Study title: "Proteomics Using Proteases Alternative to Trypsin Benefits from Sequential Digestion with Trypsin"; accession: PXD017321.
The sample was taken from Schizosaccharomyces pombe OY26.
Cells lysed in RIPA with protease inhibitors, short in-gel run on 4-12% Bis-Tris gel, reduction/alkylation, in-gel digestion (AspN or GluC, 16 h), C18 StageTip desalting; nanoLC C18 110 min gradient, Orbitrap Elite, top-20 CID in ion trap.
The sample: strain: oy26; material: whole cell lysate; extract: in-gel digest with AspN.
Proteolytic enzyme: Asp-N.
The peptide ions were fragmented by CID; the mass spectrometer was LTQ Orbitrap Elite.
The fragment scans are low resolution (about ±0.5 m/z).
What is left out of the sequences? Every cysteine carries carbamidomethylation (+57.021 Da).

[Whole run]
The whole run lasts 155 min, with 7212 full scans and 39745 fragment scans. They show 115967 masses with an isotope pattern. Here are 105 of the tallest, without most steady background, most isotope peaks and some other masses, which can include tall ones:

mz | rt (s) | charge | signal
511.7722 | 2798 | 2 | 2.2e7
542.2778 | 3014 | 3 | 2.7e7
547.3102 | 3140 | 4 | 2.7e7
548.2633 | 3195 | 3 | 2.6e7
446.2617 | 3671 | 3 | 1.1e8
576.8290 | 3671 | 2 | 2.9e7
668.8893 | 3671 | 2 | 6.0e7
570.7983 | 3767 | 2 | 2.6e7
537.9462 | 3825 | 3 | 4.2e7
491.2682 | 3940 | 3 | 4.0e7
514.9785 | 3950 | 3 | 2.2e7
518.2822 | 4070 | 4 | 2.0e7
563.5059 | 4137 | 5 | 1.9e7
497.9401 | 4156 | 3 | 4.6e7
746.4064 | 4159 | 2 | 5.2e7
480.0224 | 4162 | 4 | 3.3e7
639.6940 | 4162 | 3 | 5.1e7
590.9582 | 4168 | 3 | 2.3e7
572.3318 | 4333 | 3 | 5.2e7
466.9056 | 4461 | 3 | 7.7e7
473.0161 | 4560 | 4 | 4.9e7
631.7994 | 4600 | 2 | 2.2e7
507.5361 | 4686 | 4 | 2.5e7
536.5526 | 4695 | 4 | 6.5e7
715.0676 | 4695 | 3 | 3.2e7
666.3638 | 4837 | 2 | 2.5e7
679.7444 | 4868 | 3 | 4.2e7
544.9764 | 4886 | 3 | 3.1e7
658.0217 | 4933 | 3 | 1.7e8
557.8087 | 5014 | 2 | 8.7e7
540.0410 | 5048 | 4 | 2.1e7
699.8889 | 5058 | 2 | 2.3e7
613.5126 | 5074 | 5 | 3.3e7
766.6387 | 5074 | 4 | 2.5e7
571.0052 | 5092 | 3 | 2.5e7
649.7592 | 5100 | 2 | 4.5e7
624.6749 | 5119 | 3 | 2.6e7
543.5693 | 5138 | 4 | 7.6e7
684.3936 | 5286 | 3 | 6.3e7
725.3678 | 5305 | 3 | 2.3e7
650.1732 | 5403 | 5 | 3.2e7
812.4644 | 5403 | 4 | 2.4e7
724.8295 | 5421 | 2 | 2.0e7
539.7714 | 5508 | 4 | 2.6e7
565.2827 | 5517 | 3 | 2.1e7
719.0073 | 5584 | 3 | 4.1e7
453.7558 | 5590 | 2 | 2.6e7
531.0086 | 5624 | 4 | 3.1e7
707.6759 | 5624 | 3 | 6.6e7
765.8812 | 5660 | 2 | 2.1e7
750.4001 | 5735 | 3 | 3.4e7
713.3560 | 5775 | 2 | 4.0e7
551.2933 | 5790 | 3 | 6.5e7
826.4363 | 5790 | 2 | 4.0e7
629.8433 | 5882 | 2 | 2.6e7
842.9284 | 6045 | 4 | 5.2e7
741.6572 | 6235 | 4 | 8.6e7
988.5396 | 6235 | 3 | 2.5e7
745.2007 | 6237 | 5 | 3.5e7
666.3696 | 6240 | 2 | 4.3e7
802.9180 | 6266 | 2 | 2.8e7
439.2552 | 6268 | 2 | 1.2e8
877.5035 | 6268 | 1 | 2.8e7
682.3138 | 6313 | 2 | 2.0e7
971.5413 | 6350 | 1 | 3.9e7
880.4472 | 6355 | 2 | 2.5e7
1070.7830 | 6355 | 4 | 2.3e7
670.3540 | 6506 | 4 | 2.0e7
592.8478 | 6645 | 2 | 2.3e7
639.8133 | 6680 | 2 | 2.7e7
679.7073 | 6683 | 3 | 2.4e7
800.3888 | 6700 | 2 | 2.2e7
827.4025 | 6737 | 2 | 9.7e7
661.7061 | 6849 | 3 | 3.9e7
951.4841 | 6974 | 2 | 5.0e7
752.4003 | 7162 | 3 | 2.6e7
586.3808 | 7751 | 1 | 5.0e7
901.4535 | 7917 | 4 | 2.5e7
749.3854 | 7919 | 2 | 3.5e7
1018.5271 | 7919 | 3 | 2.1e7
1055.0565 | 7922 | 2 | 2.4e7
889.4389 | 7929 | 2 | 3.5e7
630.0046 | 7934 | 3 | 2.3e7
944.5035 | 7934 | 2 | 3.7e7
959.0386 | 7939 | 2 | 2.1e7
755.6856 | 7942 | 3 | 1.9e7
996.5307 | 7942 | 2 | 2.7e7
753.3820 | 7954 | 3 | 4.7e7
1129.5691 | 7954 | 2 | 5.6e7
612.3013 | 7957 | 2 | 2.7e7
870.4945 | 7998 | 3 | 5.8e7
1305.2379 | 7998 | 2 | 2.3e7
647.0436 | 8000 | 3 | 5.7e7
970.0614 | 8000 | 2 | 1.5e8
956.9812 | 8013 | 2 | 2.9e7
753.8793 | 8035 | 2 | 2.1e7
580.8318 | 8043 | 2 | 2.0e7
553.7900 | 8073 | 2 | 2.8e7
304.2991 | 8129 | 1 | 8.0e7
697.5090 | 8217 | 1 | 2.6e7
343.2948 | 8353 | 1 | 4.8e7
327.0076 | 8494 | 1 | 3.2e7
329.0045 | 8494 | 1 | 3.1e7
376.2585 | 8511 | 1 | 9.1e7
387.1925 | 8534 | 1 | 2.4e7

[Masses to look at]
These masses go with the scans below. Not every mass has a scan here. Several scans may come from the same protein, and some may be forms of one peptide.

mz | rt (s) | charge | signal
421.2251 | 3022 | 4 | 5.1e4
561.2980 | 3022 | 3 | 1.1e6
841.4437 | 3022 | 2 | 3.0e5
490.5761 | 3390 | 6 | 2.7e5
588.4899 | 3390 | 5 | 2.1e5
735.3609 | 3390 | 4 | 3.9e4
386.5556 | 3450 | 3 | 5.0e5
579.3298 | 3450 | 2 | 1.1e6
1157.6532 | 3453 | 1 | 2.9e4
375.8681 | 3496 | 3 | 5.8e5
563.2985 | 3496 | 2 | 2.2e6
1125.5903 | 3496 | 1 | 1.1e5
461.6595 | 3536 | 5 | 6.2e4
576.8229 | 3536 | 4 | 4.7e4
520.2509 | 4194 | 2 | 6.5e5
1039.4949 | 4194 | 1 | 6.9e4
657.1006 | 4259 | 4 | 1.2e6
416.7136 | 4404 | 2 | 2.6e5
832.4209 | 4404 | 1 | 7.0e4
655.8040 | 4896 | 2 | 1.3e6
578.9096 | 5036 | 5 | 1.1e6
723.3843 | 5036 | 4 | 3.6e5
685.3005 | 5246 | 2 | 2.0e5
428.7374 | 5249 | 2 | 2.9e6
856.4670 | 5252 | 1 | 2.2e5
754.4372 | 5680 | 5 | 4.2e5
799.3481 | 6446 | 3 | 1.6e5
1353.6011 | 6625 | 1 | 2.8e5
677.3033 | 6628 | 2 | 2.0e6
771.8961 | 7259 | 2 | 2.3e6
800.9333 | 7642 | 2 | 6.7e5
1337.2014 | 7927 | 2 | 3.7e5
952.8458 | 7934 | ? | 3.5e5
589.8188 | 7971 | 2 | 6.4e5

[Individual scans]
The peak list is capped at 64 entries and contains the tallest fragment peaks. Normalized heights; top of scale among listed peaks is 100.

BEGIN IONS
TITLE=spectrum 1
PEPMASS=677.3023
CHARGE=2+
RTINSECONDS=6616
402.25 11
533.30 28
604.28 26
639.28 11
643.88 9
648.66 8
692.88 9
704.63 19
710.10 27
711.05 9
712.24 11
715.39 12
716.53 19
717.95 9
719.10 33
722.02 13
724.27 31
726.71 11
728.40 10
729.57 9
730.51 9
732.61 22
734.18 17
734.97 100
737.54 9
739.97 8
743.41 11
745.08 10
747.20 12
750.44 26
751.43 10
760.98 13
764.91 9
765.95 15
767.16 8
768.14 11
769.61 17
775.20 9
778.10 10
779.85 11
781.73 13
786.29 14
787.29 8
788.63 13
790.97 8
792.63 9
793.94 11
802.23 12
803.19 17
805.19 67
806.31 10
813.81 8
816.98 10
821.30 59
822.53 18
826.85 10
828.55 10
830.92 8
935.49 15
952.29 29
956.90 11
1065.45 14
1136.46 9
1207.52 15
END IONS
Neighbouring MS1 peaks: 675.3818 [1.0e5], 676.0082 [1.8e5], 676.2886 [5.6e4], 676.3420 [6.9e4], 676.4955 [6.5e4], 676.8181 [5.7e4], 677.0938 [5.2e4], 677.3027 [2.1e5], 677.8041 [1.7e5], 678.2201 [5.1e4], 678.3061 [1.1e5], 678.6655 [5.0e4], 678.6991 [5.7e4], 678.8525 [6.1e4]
Ion assignments:
y4	402.25
y5	533.30
y6	604.28
b8	821.30
y9	935.49
b9	952.29
b10	1065.45
b11	1136.46
b12	1207.52
Candidates, best first:
#1 DESSPYAAMLAAQ (0.99)
Source protein: Small ribosomal subunit protein uS11A (rps1401, P0CT56)

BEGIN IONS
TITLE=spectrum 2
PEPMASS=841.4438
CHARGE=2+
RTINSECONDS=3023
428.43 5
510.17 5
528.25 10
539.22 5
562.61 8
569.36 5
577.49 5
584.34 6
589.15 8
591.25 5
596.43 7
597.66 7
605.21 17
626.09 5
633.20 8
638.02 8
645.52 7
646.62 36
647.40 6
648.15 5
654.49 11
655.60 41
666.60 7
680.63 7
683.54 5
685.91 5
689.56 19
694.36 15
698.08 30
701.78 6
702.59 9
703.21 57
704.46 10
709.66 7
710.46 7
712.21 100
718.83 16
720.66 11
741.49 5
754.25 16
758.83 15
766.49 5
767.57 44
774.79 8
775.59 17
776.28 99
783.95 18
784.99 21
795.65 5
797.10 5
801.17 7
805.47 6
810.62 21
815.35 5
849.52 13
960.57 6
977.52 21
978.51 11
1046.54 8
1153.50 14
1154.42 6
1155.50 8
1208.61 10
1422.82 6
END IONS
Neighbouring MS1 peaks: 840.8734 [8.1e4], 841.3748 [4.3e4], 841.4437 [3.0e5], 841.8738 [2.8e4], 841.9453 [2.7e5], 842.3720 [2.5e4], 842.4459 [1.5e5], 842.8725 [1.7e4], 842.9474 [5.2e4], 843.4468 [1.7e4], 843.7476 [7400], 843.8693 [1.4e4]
Ion assignments:
b4	428.43
y5-NH3	528.25
b5	584.34
b11 2+	655.60
b6-H2O	694.36
b6 or b12 2+	712.21
b13 2+	776.28
y13 2+	783.95
y7-H2O	815.35
b7	849.52
b8-NH3	960.57
b8	977.52
b8 M+1	978.51
b10	1208.61
b12	1422.82
Candidates, best first:
#1 DALKRQHQCATIQL (0.99)
Source protein: Threonine--tRNA ligase, cytoplasmic (ths1, P87144)

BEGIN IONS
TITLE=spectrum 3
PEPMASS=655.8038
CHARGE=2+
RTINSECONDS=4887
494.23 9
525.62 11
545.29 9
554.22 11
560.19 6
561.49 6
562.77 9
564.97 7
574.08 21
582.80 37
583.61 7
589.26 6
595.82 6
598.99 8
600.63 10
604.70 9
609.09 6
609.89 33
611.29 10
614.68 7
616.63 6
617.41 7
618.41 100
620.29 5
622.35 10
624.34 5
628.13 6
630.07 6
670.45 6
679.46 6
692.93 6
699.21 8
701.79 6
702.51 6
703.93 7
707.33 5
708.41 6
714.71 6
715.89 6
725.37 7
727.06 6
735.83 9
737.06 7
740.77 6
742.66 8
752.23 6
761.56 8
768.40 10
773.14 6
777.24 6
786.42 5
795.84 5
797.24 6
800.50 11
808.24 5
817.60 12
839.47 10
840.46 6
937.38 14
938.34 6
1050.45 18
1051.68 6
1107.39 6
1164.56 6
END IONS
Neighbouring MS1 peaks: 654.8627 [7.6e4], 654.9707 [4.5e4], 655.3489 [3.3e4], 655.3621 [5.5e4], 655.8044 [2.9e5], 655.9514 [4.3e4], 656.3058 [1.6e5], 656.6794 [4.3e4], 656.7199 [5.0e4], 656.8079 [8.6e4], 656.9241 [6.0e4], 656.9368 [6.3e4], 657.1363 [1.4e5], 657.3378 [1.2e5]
Ion assignments:
b5	494.23
y10 2+	562.77
b10 2+	582.80
b11 2+	618.41
b6	622.35
y7-NH3	800.50
y7	817.60
b8	937.38
b8 M+1	938.34
b9	1050.45
b10	1164.56
Candidates, best first:
#1 DASGYKWELNAG (0.99)
Source protein: Threonine--tRNA ligase, cytoplasmic (ths1, P87144)

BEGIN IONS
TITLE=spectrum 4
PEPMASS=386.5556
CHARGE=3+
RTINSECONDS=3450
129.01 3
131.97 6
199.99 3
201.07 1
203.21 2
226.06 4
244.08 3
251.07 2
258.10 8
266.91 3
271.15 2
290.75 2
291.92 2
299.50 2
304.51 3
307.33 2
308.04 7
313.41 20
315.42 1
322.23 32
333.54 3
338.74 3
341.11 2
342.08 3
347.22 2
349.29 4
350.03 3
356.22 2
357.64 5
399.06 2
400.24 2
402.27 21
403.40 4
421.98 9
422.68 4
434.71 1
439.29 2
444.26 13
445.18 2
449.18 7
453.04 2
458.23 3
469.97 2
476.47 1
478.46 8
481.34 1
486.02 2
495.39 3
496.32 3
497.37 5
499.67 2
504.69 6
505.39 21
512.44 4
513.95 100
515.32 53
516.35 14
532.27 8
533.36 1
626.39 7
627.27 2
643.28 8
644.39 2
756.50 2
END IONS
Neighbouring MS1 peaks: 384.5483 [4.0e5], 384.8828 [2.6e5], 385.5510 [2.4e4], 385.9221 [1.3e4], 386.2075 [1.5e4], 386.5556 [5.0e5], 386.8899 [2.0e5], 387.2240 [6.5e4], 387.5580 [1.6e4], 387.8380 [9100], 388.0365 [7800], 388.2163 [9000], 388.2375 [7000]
Ion assignments:
y1	131.97
y2	203.21
b2-H2O	226.06
b2	244.08
y6 2+ or b6 2+	322.23
y4	402.27
y4 M+1	403.40
y8 2+	421.98
b4	444.26
b4 M+1	445.18
b10 2+	513.95
y5 or b5	515.32
b6 or y6	643.28
Candidates, best first:
#1 DKAEAQLKAAL (0.99)
Source protein: Threonine--tRNA ligase, cytoplasmic (ths1, P87144)

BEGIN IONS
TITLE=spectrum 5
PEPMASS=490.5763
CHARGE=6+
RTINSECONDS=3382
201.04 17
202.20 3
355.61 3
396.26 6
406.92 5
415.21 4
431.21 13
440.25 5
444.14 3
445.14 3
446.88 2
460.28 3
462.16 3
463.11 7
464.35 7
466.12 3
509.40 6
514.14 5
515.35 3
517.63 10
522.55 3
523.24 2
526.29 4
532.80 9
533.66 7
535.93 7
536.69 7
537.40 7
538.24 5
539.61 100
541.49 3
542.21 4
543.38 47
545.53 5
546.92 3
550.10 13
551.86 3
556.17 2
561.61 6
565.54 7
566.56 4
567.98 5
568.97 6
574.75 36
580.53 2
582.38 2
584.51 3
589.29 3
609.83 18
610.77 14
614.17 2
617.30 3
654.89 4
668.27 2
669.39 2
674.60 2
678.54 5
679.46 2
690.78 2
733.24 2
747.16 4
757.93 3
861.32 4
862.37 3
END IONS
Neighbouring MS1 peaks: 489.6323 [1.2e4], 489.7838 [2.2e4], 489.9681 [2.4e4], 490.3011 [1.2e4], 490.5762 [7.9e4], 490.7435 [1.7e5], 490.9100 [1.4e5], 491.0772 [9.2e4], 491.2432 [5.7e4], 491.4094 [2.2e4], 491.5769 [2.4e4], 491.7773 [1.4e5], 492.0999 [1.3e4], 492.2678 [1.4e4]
Ion assignments:
a2	201.04
y8 2+	532.80
y4	537.40
y14 3+ or b14 3+	574.75
b10 2+ or y10 2+	609.83
y5	668.27
Candidates, best first:
#1 DIEKEKYALKPMNCPGHCVMFKSR (0.99)
Source protein: Threonine--tRNA ligase, cytoplasmic (ths1, P87144)

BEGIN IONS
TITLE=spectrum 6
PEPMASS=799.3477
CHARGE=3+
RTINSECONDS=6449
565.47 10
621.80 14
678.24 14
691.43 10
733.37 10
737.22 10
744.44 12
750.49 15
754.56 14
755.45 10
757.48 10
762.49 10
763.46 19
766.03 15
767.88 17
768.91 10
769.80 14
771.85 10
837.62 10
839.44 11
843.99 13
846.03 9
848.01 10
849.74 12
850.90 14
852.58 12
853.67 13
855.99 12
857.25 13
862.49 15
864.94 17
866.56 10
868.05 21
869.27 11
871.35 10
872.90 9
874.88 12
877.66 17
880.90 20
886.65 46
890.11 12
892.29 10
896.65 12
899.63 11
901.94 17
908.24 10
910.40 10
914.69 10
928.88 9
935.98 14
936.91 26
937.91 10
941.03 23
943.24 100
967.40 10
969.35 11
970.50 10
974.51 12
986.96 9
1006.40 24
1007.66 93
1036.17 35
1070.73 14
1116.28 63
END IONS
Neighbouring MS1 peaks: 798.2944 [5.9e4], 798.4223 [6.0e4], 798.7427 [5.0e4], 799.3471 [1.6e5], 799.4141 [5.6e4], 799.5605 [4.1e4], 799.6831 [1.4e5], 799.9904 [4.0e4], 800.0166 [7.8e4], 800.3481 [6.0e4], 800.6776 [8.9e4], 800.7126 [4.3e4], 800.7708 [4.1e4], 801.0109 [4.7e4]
Ion assignments:
b15 2+	886.65
b16 2+	943.24
b17 2+	1007.66
b18 2+	1036.17
b19 2+	1116.28
Candidates, best first:
#1 DDAHIFCTPDQVRSEIEGCF (0.90)
Source protein: Threonine--tRNA ligase, cytoplasmic (ths1, P87144)

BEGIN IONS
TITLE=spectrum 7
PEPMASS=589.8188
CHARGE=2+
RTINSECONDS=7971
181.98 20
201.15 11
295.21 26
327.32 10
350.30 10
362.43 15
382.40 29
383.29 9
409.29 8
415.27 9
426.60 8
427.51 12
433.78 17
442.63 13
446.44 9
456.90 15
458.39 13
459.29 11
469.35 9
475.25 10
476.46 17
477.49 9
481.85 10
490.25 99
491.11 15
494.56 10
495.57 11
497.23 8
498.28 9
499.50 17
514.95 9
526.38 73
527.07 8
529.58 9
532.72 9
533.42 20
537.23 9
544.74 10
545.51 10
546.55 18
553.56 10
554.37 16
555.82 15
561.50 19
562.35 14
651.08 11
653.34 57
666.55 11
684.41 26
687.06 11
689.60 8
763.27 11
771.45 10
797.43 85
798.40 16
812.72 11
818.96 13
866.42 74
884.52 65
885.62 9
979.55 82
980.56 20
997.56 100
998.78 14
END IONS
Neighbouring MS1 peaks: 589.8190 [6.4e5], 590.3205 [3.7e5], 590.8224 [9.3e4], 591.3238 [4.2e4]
Ion assignments:
y1	181.98
y2	295.21
b4-H2O	409.29
b5	526.38
y6	653.34
b7	684.41
b8	797.43
b8 M+1	798.40
b9-H2O	866.42
b9	884.52
b9 M+1	885.62
b10-H2O	979.55
b10-H2O M+1	980.56
b10	997.56
Candidates, best first:
#1 DPTIVSALSLY (0.99)
Source protein: Calcium-binding protein NCS-1 (ncs1, Q09711)

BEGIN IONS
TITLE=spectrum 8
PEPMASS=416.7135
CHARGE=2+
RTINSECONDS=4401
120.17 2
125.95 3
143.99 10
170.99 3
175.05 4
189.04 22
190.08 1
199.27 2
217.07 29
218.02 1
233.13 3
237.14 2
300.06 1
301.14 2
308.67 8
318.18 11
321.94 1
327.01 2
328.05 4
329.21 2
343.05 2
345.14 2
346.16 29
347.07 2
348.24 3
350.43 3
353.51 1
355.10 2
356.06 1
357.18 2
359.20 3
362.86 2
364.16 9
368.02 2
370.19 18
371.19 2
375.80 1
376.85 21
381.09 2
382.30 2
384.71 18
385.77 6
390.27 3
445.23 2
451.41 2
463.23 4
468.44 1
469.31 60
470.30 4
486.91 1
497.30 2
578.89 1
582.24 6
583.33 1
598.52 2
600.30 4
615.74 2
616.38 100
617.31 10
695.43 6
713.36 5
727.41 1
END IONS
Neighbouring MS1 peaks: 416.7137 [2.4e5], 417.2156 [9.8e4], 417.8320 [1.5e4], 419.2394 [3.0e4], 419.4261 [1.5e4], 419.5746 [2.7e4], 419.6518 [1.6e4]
Ion assignments:
a2	189.04
b2	217.07
y2	233.13
y5 2+	308.67
b3-H2O	346.16
y6 2+	359.20
b3	364.16
y3	370.19
y3 M+1	371.19
b4-H2O	445.23
b4	463.23
y4	469.31
y4 M+1	470.30
b5-H2O	582.24
b5-H2O M+1	583.33
b5	600.30
y5	616.38
y5 M+1	617.31
b6-H2O	695.43
b6	713.36
Candidates, best first:
#1 DTFVHIT (0.99)
Source protein: Small ribosomal subunit protein uS11A (rps1401, P0CT56)

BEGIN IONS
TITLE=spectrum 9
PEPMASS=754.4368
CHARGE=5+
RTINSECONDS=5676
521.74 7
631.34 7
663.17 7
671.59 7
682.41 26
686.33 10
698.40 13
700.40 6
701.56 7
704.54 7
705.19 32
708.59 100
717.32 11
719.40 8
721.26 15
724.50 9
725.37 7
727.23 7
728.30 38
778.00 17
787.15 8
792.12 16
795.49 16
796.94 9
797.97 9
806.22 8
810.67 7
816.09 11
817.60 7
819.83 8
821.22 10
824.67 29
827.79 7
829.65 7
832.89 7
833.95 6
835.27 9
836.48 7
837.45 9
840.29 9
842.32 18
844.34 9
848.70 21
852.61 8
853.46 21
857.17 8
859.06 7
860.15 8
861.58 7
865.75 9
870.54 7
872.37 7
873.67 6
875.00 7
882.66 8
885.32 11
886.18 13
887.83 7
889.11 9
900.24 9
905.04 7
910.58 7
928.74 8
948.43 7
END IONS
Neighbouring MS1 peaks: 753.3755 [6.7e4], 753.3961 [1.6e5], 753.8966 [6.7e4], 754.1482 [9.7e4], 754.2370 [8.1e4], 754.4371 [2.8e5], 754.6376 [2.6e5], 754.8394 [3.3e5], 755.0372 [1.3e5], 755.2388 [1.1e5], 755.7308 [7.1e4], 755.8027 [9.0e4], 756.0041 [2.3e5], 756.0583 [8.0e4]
Ion assignments:
b17 2+	900.24
Candidates, best first:
#1 DDPKKQSKGSTVAVEEVVKKLLKLKESKSLINDL via the M+1 peak (0.75)
Source protein: Threonine--tRNA ligase, cytoplasmic (ths1, P87144), if the peptide is right

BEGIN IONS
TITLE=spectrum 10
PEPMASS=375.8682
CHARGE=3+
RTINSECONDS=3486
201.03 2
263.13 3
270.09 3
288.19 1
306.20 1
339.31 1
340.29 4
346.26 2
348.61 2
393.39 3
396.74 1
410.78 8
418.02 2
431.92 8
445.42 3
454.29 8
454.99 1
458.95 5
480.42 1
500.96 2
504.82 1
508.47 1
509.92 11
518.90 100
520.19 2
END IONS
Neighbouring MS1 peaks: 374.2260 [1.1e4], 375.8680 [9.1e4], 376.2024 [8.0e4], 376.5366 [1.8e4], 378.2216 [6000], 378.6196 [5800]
Ion assignments:
b7 2+	410.78
b8-H2O 2+	445.42
b8 2+	454.29
b9-H2O 2+	509.92
b9 2+	518.90
Candidates, best first:
#1 DKVHNILSEA (0.90)
Source protein: Threonine--tRNA ligase, cytoplasmic (ths1, P87144)

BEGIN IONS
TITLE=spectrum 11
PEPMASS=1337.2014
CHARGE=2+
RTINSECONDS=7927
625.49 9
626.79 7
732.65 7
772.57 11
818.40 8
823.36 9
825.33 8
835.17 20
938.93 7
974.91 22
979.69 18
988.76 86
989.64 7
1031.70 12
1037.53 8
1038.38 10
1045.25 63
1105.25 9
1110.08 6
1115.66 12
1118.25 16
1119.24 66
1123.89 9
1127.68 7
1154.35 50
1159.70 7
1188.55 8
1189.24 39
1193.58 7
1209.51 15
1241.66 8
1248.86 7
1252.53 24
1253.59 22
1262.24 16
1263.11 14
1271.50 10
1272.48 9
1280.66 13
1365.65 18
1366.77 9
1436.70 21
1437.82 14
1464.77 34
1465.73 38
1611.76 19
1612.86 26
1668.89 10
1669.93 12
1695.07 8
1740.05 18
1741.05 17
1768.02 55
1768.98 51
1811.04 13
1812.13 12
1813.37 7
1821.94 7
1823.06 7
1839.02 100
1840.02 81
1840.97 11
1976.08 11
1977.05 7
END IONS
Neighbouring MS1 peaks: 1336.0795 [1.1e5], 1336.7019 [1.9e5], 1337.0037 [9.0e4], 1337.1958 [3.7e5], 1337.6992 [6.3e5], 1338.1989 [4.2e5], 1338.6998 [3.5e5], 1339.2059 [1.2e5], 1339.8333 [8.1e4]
Ion assignments:
b12 2+	626.79
y7-NH3	818.40
b8	823.36
b16 2+ or y7	835.17
b19 2+	988.76
y19-H2O 2+	1037.53
b20 2+	1045.25
b22 2+	1154.35
y11	1209.51
b12	1252.53
b12 M+1	1253.59
y24 2+	1280.66
b13	1365.65
b13 M+1	1366.77
a14	1436.70
b14	1464.77
b14 M+1	1465.73
b15	1611.76
b16	1668.89
b16 M+1	1669.93
b17	1768.02
b17 M+1	1768.98
b18-NH3	1821.94
b18-NH3 M+1	1823.06
b18	1839.02
b18 M+1	1840.02
b19	1976.08
b19 M+1	1977.05
Candidates, best first:
#1 [+42.0106]-ATNVGPQIRSGELVFGVAHIFASFN (0.90)
Source protein: Small ribosomal subunit protein uS11A (rps1401, P0CT56)

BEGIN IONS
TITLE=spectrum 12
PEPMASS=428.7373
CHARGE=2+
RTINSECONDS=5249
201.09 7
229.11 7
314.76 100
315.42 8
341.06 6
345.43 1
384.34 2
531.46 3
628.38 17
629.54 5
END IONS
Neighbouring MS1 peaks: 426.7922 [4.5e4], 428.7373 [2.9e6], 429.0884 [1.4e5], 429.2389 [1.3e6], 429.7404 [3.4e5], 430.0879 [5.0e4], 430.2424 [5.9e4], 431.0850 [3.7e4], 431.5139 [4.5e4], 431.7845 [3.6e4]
Ion assignments:
a2	201.09
b2	229.11
y5 2+	314.76
y3	345.43
y4	531.46
y5	628.38
y5 M+1	629.54
Candidates, best first:
#1 DLPWRVA (0.99)
Source protein: Threonine--tRNA ligase, cytoplasmic (ths1, P87144)

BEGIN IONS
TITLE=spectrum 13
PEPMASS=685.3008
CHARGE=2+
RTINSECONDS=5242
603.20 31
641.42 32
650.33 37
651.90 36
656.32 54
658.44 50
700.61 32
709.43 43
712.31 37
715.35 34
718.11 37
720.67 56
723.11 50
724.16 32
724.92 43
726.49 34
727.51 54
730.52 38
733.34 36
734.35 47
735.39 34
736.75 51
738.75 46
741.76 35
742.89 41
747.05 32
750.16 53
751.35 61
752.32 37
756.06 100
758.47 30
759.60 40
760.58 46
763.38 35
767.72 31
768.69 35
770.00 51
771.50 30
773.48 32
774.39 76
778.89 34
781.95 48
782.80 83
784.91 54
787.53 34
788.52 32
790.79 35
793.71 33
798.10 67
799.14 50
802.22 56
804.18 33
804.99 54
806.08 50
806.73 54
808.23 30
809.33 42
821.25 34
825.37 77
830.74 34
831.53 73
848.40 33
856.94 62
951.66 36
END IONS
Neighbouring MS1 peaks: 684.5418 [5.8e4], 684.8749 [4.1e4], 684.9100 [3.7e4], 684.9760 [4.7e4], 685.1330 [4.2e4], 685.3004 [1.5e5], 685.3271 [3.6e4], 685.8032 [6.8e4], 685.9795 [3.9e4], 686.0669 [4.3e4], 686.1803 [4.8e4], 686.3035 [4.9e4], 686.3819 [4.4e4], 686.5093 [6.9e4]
Ion assignments:
b8	821.25
Candidates, best first:
#1 DESSPYAAM[+15.9949]LAAQ (0.45)
Source protein: Small ribosomal subunit protein uS11A (rps1401, P0CT56), if the peptide is right

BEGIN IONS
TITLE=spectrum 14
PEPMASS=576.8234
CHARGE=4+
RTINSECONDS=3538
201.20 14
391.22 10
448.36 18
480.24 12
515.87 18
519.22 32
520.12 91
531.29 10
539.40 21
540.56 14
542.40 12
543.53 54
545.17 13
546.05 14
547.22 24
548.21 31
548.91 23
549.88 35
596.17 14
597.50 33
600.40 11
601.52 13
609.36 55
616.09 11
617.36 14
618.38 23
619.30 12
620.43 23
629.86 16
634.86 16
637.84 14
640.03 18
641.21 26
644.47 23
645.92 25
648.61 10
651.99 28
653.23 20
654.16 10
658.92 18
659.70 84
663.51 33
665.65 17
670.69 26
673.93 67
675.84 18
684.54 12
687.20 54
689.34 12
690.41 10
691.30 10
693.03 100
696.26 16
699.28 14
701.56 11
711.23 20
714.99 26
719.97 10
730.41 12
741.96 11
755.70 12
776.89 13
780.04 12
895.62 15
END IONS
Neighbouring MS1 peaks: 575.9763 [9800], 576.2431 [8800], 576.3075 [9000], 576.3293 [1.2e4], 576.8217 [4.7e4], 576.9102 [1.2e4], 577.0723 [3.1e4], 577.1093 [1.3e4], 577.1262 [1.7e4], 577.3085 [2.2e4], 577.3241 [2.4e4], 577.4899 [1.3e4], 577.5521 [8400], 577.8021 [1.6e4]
Ion assignments:
a2	201.20
y3	391.22
y4	519.22
y16 3+	597.50
y5-H2O	600.40
y5	618.38
y5 M+1	619.30
b6	644.47
y19 3+	693.03
b15 2+	780.04
y16 2+	895.62
Candidates, best first:
#1 DLTGKETIVRVTGGMKVKTDR (0.99)
Source protein: Small ribosomal subunit protein uS11A (rps1401, P0CT56)

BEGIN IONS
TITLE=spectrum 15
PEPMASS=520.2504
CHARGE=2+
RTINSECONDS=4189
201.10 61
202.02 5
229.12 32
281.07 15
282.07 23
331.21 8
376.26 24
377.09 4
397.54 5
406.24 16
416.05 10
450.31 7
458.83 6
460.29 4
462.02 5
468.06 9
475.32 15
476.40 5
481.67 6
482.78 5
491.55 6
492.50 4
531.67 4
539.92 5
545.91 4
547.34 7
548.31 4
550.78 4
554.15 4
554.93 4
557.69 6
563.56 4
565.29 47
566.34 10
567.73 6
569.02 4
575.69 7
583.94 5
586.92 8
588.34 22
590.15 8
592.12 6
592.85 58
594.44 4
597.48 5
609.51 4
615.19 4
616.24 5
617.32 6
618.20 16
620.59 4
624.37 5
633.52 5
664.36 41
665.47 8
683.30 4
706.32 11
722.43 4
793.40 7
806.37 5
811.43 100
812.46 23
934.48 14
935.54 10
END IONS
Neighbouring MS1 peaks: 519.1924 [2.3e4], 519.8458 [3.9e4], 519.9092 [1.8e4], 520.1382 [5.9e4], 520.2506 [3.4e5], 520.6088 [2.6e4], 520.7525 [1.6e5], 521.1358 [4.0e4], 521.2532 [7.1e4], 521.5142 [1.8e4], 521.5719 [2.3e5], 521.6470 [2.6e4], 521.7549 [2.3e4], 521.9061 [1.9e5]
Ion assignments:
a2	201.10
b2	229.12
y3-H2O	331.21
b3	376.26
b3 M+1	377.09
y7 2+	406.24
y4	450.31
b8 2+	468.06
b4	475.32
b4 M+1	476.40
y5-H2O	547.34
y5	565.29
y5 M+1	566.34
y6	664.36
y6 M+1	665.47
y7-H2O	793.40
b7	806.37
y7	811.43
y7 M+1	812.46
b8	934.48
b8 M+1	935.54
Candidates, best first:
#1 DIFVDTDKS (0.99)
Source protein: Threonine--tRNA ligase, cytoplasmic (ths1, P87144)

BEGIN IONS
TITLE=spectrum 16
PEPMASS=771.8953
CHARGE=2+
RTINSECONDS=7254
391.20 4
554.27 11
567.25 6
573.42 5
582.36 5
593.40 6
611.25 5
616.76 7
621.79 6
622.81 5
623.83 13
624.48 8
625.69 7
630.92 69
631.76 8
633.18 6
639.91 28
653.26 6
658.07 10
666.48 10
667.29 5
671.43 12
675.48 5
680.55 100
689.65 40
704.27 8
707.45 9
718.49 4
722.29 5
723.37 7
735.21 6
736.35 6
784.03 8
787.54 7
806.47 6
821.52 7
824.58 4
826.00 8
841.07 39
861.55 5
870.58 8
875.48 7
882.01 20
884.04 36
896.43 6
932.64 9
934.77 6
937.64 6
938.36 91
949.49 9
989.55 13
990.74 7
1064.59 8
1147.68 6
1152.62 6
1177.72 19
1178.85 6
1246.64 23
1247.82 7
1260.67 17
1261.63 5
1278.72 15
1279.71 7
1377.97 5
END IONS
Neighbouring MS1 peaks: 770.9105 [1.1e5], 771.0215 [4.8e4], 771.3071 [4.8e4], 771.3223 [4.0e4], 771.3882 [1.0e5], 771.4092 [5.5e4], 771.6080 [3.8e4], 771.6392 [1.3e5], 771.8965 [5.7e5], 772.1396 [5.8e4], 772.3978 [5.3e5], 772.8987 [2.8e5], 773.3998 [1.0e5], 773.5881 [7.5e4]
Ion assignments:
b4	391.20
b5	554.27
b6-H2O	593.40
b6	611.25
b12-H2O 2+	630.92
b12 2+	639.91
b13-H2O 2+	680.55
b13 2+	689.65
y6	707.45
y8	932.64
b9	949.49
y9	989.55
y9 M+1	990.74
b10	1064.59
y10	1152.62
b11	1177.72
b11 M+1	1178.85
b12-H2O	1260.67
b12	1278.72
b12 M+1	1279.71
Candidates, best first:
#1 DGAFYGPKIDITVF (0.99)
Source protein: Threonine--tRNA ligase, cytoplasmic (ths1, P87144)

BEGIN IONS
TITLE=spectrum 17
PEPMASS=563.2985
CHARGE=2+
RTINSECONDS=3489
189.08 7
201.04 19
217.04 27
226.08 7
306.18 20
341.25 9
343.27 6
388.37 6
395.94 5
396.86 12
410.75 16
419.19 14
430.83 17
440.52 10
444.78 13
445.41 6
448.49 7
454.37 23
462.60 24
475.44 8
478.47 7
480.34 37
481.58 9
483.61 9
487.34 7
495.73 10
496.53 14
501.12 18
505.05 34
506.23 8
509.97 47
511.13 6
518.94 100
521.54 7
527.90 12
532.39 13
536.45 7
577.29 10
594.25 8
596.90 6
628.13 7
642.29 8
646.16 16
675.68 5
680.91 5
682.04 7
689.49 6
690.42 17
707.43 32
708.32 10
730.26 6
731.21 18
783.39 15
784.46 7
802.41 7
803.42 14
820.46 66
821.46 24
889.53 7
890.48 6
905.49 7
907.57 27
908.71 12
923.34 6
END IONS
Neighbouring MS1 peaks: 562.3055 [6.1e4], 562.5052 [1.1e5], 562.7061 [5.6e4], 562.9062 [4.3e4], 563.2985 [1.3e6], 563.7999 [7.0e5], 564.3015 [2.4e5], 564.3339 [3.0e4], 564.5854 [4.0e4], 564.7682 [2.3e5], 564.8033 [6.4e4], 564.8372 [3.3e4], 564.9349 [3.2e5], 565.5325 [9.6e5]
The same neutral mass as scan 10, in a different charge state and at about the same time. Recurring here: that scan's b7 2+, b8 2+ and b9 2+.
Ion assignments:
b2-H2O	226.08
y3	306.18
b3	343.27
b7 2+	410.75
y4	419.19
b8 2+	454.37
b4	480.34
b9 2+	518.94
y5	532.39
b5-NH3	577.29
b5	594.25
b6-H2O	689.49
b6-NH3	690.42
b6	707.43
b6 M+1	708.32
y7	783.39
y7 M+1	784.46
b7-H2O	802.41
b7-NH3	803.42
b7	820.46
b7 M+1	821.46
b8-H2O	889.53
b8	907.57
b8 M+1	908.71
Candidates, best first:
#1 DKVHNILSEA (0.99)
Source protein: Threonine--tRNA ligase, cytoplasmic (ths1, P87144)

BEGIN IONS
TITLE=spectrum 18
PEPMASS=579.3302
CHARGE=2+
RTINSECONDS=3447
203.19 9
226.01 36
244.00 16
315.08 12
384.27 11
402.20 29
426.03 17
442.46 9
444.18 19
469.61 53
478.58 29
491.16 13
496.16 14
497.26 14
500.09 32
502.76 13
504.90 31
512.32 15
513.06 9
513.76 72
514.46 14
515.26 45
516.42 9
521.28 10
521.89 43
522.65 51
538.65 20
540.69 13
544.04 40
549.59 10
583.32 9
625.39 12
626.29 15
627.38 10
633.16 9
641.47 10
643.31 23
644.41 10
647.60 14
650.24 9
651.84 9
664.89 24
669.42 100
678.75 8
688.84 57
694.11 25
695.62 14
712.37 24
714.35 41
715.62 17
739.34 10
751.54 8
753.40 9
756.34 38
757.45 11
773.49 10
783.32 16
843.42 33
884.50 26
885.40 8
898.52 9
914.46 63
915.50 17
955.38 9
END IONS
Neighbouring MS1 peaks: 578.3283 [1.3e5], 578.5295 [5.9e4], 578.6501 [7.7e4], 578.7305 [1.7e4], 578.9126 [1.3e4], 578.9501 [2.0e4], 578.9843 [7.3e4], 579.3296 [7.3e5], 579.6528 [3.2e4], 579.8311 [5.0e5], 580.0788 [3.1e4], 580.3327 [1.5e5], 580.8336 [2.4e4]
Same neutral mass as scan 4, at another charge and at about the same time. The peaks in common include scan 4's b2, b4, b10 2+, y2 and y4.
Ion assignments:
y2	203.19
b2-H2O	226.01
b2	244.00
b3	315.08
y4	402.20
b4	444.18
b10 2+	513.76
y5	515.26
y5 M+1	516.42
y10 2+	521.89
y6-NH3 or b6-NH3	626.29
y6	643.31
y6 M+1	644.41
y7	714.35
b7-NH3	739.34
b7	756.34
b7 M+1	757.45
y8	843.42
b8	884.50
b8 M+1	885.40
y9	914.46
y9 M+1	915.50
b9	955.38
Candidates, best first:
#1 DKAEAQLKAAL (0.99)
Source protein: Threonine--tRNA ligase, cytoplasmic (ths1, P87144)

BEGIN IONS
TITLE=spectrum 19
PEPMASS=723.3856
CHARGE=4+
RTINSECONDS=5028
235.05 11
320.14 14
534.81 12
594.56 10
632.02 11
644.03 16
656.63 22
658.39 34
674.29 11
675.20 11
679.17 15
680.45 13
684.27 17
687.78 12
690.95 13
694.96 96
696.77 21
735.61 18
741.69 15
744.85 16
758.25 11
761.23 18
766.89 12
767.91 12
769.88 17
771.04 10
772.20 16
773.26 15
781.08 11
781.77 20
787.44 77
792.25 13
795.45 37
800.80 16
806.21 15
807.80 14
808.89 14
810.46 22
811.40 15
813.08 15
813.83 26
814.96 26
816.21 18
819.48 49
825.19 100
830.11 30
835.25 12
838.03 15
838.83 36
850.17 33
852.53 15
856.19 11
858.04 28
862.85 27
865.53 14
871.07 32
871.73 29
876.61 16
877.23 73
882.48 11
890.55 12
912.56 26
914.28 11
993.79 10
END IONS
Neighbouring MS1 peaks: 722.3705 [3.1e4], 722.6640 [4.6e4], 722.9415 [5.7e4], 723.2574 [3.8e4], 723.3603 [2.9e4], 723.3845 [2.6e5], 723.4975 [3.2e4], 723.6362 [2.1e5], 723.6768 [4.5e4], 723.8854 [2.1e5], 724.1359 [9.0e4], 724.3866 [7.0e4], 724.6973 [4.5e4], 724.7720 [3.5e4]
Ion assignments:
a2	235.05
b3	320.14
b9 2+	534.81
b12 2+	680.45
y20 3+	787.44
y14 2+	795.45
b15 2+	816.21
y21 3+ or b7	825.19
y15 2+	838.83
y23 3+	877.23
Candidates, best first:
#1 DFGVLHRNEFSGALSGLTRVRRFQQ (0.90)
Source protein: Threonine--tRNA ligase, cytoplasmic (ths1, P87144)

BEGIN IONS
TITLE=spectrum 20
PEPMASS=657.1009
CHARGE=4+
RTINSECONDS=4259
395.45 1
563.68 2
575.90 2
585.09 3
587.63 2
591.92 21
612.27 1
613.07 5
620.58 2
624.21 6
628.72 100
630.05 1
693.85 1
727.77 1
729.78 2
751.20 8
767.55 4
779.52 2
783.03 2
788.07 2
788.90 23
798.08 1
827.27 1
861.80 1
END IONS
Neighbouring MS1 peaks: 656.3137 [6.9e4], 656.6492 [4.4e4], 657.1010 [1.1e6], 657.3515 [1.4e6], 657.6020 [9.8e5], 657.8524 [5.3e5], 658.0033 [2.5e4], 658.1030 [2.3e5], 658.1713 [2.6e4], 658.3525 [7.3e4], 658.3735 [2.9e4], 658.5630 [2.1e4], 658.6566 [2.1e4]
Ion assignments: no assignments
Candidates, best first: unassigned

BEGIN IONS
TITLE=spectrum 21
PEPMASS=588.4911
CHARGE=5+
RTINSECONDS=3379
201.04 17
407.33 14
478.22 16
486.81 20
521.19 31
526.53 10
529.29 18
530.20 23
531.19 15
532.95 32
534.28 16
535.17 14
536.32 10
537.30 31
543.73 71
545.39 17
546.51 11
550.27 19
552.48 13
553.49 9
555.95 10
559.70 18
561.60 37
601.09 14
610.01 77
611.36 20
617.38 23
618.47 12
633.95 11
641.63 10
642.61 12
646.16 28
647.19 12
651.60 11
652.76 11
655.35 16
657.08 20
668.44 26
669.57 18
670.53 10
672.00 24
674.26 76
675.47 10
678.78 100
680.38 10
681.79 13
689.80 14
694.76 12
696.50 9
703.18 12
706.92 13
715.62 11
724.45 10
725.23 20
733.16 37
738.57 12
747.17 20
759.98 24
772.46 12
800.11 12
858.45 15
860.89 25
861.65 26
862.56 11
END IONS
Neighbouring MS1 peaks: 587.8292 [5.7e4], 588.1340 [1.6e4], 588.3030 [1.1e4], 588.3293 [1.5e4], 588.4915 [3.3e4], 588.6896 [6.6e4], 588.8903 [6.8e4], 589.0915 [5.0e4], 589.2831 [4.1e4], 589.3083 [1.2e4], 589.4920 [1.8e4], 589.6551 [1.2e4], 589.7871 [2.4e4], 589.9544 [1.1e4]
Same neutral mass as scan 5, at another charge and at about the same time. Recurring here: scan 5's y4, y5 and y8 2+.
Ion assignments:
a2	201.04
b13 3+	521.19
y8 2+	532.95
y4	537.30
y9 2+	561.60
b10 2+ or y10 2+	610.01
y5	668.44
y17 3+	678.78
y18 3+	733.16
y12 2+	747.17
y14 2+ or b14 2+	860.89
Candidates, best first:
#1 DIEKEKYALKPMNCPGHCVMFKSR (0.99)
Source protein: Threonine--tRNA ligase, cytoplasmic (ths1, P87144)

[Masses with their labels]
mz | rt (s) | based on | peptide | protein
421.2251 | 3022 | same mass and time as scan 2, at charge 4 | DALKRQHQCATIQL | ths1
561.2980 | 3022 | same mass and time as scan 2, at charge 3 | DALKRQHQCATIQL | ths1
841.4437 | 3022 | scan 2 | DALKRQHQCATIQL | ths1
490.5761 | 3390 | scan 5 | DIEKEKYALKPMNCPGHCVMFKSR | ths1
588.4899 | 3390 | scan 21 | DIEKEKYALKPMNCPGHCVMFKSR | ths1
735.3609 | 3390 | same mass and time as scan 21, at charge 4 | DIEKEKYALKPMNCPGHCVMFKSR | ths1
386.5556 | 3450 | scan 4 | DKAEAQLKAAL | ths1
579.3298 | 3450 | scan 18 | DKAEAQLKAAL | ths1
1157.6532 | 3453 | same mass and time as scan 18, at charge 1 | DKAEAQLKAAL | ths1
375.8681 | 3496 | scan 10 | DKVHNILSEA | ths1
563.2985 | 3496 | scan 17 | DKVHNILSEA | ths1
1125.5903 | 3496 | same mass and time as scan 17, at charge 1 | DKVHNILSEA | ths1
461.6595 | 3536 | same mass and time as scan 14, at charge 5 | DLTGKETIVRVTGGMKVKTDR | rps1401
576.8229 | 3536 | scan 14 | DLTGKETIVRVTGGMKVKTDR | rps1401
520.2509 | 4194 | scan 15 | DIFVDTDKS | ths1
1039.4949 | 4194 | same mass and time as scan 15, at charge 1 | DIFVDTDKS | ths1
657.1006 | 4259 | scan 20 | unlabelled | -
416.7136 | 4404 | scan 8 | DTFVHIT | rps1401
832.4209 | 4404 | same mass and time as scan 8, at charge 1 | DTFVHIT | rps1401
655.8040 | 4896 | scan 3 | DASGYKWELNAG | ths1
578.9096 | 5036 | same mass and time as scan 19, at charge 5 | DFGVLHRNEFSGALSGLTRVRRFQQ | ths1
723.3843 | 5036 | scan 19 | DFGVLHRNEFSGALSGLTRVRRFQQ | ths1
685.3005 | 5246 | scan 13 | DESSPYAAM[+15.9949]LAAQ (only a guess) | rps1401, if the peptide is right
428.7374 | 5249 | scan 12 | DLPWRVA | ths1
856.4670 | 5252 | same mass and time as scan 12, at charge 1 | DLPWRVA | ths1
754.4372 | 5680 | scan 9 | DDPKKQSKGSTVAVEEVVKKLLKLKESKSLINDL via the M+1 peak (uncertain) | ths1, if the peptide is right
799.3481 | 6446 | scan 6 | DDAHIFCTPDQVRSEIEGCF | ths1
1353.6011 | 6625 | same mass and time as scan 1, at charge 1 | DESSPYAAMLAAQ | rps1401
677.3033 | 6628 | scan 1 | DESSPYAAMLAAQ | rps1401
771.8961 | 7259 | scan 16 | DGAFYGPKIDITVF | ths1
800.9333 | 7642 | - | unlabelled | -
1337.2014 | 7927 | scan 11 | [+42.0106]-ATNVGPQIRSGELVFGVAHIFASFN | rps1401
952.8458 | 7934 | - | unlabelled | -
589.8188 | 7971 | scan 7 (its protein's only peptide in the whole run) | DPTIVSALSLY | ncs1 (rests on one peptide)

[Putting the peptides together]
- Scans 1, 8, 11 and 14: 4 peptides of Small ribosomal subunit protein uS11A (rps1401, P0CT56). These scans cover residues 2-67 of its 139 residues. Scan 13 may belong here too.
- Scans 2, 3, 4, 5, 6, 10, 12, 15, 16, 17, 18, 19 and 21: 10 peptides of Threonine--tRNA ligase, cytoplasmic (ths1, P87144). These scans cover residues 368-391, 397-448, 482-532 and 614-632 of its 703 residues. Scan 9 may belong here too.